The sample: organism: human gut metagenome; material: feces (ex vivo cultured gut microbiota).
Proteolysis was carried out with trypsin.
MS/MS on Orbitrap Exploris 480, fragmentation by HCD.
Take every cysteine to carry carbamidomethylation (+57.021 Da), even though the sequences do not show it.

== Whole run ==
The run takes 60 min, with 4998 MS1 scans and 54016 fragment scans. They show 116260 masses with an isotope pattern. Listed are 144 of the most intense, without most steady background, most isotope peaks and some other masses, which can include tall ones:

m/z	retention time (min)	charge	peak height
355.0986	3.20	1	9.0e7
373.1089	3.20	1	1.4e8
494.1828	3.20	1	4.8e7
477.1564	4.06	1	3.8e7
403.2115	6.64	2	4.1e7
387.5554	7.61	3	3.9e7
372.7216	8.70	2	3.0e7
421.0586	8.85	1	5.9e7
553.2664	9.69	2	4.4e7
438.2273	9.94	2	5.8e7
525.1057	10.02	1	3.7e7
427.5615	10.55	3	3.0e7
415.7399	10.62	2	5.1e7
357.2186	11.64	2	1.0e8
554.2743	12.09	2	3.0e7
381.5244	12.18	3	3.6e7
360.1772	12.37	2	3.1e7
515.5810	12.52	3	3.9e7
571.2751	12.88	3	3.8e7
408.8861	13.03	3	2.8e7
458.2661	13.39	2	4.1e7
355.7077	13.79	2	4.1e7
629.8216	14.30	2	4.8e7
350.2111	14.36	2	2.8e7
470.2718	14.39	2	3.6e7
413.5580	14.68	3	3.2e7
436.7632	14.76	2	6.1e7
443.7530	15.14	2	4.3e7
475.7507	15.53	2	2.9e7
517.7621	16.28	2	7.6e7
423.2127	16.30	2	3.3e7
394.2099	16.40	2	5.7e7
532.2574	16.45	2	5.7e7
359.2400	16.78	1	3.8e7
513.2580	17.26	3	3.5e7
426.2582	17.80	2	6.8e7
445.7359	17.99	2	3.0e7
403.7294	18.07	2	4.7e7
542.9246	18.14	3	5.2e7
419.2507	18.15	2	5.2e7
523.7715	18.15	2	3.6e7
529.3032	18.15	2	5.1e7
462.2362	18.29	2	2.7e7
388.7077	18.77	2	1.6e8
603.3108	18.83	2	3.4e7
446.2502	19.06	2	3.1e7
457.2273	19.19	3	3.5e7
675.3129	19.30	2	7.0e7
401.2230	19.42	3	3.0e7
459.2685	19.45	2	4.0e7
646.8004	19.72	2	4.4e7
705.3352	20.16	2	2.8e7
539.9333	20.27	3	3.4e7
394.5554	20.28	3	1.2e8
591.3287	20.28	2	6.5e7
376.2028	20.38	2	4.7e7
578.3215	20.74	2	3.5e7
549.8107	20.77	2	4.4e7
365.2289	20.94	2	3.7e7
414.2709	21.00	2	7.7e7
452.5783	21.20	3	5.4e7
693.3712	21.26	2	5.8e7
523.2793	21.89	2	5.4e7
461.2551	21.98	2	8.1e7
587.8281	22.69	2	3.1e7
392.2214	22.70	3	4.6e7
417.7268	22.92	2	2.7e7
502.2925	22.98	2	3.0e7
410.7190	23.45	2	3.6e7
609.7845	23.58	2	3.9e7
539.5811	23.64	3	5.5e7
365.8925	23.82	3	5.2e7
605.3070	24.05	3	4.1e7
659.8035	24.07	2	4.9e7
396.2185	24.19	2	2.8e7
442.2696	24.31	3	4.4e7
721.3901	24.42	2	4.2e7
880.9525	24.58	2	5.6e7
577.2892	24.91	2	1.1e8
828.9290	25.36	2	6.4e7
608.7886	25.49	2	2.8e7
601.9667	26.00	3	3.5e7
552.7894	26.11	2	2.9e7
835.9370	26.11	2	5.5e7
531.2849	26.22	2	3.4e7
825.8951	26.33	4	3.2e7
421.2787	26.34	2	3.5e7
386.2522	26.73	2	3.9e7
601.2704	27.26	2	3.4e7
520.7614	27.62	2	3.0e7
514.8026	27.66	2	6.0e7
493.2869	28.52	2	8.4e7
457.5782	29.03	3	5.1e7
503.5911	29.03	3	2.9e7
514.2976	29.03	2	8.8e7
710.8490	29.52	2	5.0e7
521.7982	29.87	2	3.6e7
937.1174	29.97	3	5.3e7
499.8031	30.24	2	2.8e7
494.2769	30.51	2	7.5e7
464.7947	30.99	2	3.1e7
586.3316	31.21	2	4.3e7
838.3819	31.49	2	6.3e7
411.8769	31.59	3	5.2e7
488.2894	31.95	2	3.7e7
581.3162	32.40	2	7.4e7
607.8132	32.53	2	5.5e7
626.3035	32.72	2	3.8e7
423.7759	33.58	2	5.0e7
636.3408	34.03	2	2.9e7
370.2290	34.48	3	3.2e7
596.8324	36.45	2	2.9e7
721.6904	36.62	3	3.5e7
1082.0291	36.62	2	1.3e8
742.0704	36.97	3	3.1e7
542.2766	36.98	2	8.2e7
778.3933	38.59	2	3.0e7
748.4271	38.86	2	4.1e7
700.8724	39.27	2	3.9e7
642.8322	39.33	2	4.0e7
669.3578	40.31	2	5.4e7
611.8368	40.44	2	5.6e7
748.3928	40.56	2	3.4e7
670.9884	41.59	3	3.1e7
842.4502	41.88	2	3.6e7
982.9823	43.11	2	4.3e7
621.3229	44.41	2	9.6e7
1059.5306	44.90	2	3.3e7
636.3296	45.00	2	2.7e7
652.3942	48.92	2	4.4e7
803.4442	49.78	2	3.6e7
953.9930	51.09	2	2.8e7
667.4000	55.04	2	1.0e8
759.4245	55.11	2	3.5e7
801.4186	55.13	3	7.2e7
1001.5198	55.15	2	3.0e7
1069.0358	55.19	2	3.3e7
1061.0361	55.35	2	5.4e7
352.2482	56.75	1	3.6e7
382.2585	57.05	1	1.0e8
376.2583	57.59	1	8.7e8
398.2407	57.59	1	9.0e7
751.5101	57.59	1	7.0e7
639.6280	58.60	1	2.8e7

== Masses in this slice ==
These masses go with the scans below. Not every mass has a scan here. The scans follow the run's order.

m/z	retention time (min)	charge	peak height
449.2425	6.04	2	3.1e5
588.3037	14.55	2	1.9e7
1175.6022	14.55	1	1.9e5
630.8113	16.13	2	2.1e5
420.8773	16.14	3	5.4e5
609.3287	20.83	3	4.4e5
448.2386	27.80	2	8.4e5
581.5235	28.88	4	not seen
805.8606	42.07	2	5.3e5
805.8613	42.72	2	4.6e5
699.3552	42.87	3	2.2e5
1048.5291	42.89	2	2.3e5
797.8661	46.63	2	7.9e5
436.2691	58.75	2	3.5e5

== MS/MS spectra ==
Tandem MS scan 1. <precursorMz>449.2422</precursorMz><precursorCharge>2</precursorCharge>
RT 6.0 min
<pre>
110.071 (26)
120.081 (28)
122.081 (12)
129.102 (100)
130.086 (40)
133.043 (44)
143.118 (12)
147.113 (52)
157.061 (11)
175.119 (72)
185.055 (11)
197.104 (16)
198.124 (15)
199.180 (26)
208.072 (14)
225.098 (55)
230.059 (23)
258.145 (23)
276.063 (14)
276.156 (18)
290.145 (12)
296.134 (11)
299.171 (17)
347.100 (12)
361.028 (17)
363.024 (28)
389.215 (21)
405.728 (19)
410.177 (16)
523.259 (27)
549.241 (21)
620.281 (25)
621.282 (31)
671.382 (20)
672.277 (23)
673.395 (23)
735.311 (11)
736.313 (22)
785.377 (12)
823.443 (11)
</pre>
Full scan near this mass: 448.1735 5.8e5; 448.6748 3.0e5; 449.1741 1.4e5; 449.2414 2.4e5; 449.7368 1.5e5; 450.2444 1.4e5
Rank 1: SHANIVEK (near certain)
Peaks accounted for:
| m/z | ion |
|---|---|
| 147.113 | y1 |
| 276.156 | y2 |
| 673.395 | y6 |
| 405.728 | y7²⁺ |
| 225.098 | b2 |
| 296.134 | b3 |
| 410.177 | b4 |
| 523.259 | b5 |
| 129.102 | y1-H2O |
| 130.086 | y1-NH3 |
| 258.145 | y2-H2O |
| 197.104 | a2 |
| 299.171 | internal-ANI |
| 110.071 | Imm-H |

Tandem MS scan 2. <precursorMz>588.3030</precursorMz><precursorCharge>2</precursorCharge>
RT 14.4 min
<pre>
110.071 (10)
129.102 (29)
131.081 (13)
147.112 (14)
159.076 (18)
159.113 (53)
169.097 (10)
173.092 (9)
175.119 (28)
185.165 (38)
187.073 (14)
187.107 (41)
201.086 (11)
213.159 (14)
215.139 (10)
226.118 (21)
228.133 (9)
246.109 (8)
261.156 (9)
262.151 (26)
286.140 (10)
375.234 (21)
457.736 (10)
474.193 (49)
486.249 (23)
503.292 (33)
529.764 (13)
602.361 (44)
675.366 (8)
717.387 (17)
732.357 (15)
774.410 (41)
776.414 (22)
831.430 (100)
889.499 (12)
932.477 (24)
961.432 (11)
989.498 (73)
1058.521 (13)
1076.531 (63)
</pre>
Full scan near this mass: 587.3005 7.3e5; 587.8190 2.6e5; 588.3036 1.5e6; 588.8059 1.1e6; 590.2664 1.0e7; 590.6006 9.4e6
Rank 1: VSGTGGDVQISR (near certain)
Peaks accounted for:
| m/z | ion |
|---|---|
| 175.119 | y1 |
| 262.151 | y2 |
| 375.234 | y3 |
| 503.292 | y4 |
| 602.361 | y5 |
| 717.387 | y6 |
| 774.410 | y7 |
| 831.430 | y8 |
| 932.477 | y9 |
| 989.498 | y10 |
| 1076.531 | y11 |
| 187.107 | b2 |
| 457.736 | y9-H2O²⁺ |
| 486.249 | y10-H2O²⁺ |
| 1058.521 | y11-H2O |
| 529.764 | y11-H2O²⁺ |
| 169.097 | b2-H2O |
| 226.118 | b3-H2O |
| 159.113 | a2 |
| 131.081 | internal-GT-CO |
| 159.076 | internal-GT |
| 228.133 | internal-VQ |
| 246.109 | internal-SGT |

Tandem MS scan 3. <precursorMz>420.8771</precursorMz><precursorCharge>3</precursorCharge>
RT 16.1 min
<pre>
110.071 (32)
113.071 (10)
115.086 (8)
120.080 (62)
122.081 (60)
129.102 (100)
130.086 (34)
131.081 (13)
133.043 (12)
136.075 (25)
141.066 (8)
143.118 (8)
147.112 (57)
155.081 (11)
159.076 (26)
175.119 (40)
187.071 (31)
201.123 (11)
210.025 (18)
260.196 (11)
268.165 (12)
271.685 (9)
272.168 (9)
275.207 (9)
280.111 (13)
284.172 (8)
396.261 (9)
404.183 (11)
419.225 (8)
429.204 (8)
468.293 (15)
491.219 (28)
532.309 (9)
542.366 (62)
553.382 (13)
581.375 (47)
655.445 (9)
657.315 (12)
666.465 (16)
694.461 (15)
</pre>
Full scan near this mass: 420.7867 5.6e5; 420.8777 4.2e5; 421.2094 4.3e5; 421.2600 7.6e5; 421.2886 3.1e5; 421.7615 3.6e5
Rank 1: KNEGIDLSNDR (very likely)
Peaks accounted for:
| m/z | ion |
|---|---|
| 175.119 | y1 |
| 404.183 | y3 |
| 491.219 | y4 |
| 429.204 | b4 |
| 657.315 | b6 |
| 113.071 | b2-H2O²⁺ |

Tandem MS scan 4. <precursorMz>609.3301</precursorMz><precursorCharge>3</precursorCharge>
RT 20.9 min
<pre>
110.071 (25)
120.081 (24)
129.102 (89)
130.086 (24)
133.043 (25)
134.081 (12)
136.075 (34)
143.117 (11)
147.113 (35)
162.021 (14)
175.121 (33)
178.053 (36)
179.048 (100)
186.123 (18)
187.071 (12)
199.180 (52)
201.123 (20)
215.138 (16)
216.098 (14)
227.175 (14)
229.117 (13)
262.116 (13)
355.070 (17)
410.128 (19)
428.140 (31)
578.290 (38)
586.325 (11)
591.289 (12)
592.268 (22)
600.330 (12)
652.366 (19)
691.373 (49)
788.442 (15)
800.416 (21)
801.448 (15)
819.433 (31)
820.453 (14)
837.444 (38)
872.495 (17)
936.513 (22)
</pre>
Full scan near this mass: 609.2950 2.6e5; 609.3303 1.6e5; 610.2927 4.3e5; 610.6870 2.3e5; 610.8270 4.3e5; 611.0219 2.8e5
Rank 1: IIDAVENAQASKSPVQR (very likely)
Peaks accounted for:
| m/z | ion |
|---|---|
| 175.121 | y1 |
| 586.325 | y5 |
| 801.448 | y7 |
| 872.495 | y8 |
| 800.416 | y15²⁺ |
| 227.175 | b2 |
| 199.180 | a2 |

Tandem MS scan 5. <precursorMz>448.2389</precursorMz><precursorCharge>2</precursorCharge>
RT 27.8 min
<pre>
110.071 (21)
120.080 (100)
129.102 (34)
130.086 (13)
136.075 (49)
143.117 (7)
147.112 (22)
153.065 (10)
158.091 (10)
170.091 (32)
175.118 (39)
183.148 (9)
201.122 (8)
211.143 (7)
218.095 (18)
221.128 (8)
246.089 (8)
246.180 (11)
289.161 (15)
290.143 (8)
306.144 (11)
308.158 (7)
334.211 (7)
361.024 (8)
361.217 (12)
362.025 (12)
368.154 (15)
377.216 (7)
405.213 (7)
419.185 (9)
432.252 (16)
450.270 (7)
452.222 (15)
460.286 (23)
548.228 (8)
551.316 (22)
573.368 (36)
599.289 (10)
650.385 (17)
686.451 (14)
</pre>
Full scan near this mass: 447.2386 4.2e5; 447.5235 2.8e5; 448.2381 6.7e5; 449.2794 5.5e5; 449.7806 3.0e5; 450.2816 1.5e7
Rank 1: NMVTGFVK (near certain)
Peaks accounted for:
| m/z | ion |
|---|---|
| 147.112 | y1 |
| 246.180 | y2 |
| 450.270 | y4 |
| 551.316 | y5 |
| 650.385 | y6 |
| 246.089 | b2 |
| 129.102 | y1-H2O |
| 130.086 | y1-NH3 |
| 218.095 | a2 |
| 306.144 | internal-TGF |
| 405.213 | internal-VTGF |
| 120.080 | Imm-F |

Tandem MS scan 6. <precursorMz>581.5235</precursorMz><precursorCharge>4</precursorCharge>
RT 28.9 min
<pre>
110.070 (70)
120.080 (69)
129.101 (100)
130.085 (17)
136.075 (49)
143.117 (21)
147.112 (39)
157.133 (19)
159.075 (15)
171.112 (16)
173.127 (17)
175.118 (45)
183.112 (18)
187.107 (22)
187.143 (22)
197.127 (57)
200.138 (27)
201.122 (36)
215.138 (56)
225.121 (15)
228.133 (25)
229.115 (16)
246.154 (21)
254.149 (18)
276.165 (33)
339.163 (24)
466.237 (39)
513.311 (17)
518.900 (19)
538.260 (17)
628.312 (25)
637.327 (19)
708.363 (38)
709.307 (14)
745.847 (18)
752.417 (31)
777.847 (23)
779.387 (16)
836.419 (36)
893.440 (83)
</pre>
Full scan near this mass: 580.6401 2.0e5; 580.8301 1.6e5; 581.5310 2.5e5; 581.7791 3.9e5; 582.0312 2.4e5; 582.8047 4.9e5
Rank 1: no peptide assigned

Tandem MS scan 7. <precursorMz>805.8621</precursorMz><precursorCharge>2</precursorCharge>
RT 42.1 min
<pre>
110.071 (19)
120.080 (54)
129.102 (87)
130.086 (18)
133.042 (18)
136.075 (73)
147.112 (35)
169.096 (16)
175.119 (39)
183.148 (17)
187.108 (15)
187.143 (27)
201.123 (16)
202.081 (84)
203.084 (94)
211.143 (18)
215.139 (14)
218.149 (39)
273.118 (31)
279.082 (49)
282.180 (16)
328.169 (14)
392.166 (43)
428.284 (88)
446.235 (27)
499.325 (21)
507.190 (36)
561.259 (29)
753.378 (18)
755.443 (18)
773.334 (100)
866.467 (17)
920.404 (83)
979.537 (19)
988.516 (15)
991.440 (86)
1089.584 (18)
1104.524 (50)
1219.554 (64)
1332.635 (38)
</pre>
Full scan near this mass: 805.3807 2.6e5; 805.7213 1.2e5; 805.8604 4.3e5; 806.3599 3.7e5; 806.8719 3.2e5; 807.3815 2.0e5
Rank 1: M[+15.9949]MLDLAFPDDEAAR (toss-up); or MM[+15.9949]LDLAFPDDEAAR (toss-up)
Peaks accounted for (first sequence):
| m/z | ion |
|---|---|
| 175.119 | y1 |
| 446.235 | y4 |
| 561.259 | y5 |
| 773.334 | y7 |
| 920.404 | y8 |
| 991.440 | y9 |
| 1104.524 | y10 |
| 1219.554 | y11 |
| 1332.635 | y12 |
| 279.082 | b2 |
| 392.166 | b3 |
| 507.190 | b4 |
| 328.169 | b3-CH4SO |
| 120.080 | Imm-F |

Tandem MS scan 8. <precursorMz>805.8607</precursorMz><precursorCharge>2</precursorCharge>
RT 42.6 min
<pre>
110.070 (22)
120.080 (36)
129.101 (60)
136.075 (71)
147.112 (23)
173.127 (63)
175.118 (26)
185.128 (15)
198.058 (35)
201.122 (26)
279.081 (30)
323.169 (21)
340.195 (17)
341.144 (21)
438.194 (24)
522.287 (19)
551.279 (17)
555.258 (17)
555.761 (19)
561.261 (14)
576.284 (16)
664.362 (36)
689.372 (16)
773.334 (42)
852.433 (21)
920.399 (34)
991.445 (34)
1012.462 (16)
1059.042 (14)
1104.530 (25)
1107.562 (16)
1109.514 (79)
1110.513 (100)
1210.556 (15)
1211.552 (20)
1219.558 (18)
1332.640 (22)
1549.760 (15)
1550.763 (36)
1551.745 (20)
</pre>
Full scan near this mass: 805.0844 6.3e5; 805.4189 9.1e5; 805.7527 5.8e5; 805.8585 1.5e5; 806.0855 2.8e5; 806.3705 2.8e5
Rank 1: MM[+15.9949]LDLAFPDDEAAR (likely); or M[+15.9949]MLDLAFPDDEAAR (long shot)
Peaks accounted for (first sequence):
| m/z | ion |
|---|---|
| 175.118 | y1 |
| 561.261 | y5 |
| 773.334 | y7 |
| 920.399 | y8 |
| 991.445 | y9 |
| 1104.530 | y10 |
| 1219.558 | y11 |
| 1332.640 | y12 |
| 279.081 | b2 |
| 120.080 | Imm-F |

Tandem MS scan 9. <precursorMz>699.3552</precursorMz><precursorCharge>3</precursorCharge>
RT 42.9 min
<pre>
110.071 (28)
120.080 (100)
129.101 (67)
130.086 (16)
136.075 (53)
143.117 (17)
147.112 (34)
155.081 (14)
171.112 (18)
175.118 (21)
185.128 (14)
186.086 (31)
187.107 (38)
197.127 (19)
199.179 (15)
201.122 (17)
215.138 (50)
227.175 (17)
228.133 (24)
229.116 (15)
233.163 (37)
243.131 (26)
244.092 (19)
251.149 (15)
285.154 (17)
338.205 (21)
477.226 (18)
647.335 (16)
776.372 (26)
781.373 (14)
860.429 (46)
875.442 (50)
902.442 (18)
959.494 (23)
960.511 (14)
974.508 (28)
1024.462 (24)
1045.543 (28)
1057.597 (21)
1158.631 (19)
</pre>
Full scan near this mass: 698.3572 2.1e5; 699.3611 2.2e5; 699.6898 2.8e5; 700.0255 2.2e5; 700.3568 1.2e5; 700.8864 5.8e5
Rank 1: GPAAAAAEAAGADIVGDDELIAK (very likely)
Peaks accounted for:
| m/z | ion |
|---|---|
| 147.112 | y1 |
| 860.429 | y8 |
| 959.494 | y9 |
| 155.081 | b2 |
| 781.373 | b10 |
| 1024.462 | b13 |
| 129.101 | y1-H2O |
| 130.086 | y1-NH3 |
| 201.122 | y2-NH3 |

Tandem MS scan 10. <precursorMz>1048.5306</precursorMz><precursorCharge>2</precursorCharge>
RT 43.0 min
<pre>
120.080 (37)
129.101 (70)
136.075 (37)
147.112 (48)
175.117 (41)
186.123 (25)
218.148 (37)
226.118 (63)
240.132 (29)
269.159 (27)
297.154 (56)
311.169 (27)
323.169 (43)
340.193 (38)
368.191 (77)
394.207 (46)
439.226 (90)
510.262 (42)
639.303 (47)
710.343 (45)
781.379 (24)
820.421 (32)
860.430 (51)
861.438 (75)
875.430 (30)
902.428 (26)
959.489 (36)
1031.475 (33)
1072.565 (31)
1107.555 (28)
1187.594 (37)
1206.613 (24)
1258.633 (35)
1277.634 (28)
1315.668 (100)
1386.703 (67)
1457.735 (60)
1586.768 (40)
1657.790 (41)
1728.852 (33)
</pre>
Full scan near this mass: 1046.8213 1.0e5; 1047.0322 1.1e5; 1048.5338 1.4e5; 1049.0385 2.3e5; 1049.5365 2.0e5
The same neutral mass as scan 9, at another charge and at about the same time. The peaks in common include that scan's b10, y1, y8 and y9.
Rank 1: GPAAAAAEAAGADIVGDDELIAK (near certain)
Peaks accounted for:
| m/z | ion |
|---|---|
| 147.112 | y1 |
| 218.148 | y2 |
| 860.430 | y8 |
| 959.489 | y9 |
| 1187.594 | y11 |
| 1258.633 | y12 |
| 1315.668 | y13 |
| 1386.703 | y14 |
| 1457.735 | y15 |
| 1586.768 | y16 |
| 1728.852 | y18 |
| 226.118 | b3 |
| 297.154 | b4 |
| 368.191 | b5 |
| 439.226 | b6 |
| 510.262 | b7 |
| 639.303 | b8 |
| 710.343 | b9 |
| 781.379 | b10 |
| 129.101 | y1-H2O |
| 269.159 | a4 |
| 340.193 | a5 |
| 240.132 | internal-PAA |
| 311.169 | internal-PAAA |

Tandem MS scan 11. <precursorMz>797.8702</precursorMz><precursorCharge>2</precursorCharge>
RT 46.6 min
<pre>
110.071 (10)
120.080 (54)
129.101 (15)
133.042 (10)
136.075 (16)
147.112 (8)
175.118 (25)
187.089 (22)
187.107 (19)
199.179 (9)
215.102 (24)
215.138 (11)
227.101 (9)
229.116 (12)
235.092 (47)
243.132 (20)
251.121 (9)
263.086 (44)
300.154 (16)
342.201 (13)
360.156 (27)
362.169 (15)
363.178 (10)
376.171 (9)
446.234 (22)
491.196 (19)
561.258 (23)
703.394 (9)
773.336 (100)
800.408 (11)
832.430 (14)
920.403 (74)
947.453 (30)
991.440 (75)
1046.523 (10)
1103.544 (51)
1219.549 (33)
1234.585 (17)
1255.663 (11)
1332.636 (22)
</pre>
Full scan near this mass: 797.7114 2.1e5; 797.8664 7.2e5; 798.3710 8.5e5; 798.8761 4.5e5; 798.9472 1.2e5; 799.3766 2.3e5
Rank 1: MMLDLAFPDDEAAR (near certain)
Peaks accounted for:
| m/z | ion |
|---|---|
| 175.118 | y1 |
| 446.234 | y4 |
| 561.258 | y5 |
| 773.336 | y7 |
| 920.403 | y8 |
| 991.440 | y9 |
| 1219.549 | y11 |
| 1332.636 | y12 |
| 263.086 | b2 |
| 376.171 | b3 |
| 491.196 | b4 |
| 235.092 | a2 |
| 229.116 | internal-LD |
| 300.154 | internal-DLA |
| 342.201 | internal-LDL |
| 360.156 | internal-MLD |
| 120.080 | Imm-F |

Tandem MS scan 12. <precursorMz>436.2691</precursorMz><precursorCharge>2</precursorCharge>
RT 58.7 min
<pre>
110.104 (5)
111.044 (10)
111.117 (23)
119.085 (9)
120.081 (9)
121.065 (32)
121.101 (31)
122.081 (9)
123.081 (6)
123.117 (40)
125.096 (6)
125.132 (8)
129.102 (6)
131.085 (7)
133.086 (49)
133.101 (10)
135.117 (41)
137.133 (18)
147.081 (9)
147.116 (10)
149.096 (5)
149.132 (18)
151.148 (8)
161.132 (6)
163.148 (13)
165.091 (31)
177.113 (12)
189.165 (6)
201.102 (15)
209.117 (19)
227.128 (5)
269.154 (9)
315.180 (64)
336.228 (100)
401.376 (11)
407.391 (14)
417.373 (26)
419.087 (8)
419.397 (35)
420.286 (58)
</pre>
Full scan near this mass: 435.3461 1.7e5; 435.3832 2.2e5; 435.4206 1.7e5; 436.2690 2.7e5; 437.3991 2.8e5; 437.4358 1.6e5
Rank 1: unidentified

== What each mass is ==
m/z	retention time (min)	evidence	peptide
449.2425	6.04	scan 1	SHANIVEK
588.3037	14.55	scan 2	VSGTGGDVQISR
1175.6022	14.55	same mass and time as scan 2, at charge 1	VSGTGGDVQISR
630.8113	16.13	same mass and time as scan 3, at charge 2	KNEGIDLSNDR
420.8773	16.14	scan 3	KNEGIDLSNDR
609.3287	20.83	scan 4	IIDAVENAQASKSPVQR
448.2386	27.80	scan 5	NMVTGFVK
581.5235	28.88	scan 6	no label
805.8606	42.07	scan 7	M[+15.9949]MLDLAFPDDEAAR (site uncertain)
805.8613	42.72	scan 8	MM[+15.9949]LDLAFPDDEAAR (site uncertain)
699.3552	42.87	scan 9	GPAAAAAEAAGADIVGDDELIAK
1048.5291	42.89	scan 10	GPAAAAAEAAGADIVGDDELIAK
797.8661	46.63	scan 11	MMLDLAFPDDEAAR
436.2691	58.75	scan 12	no label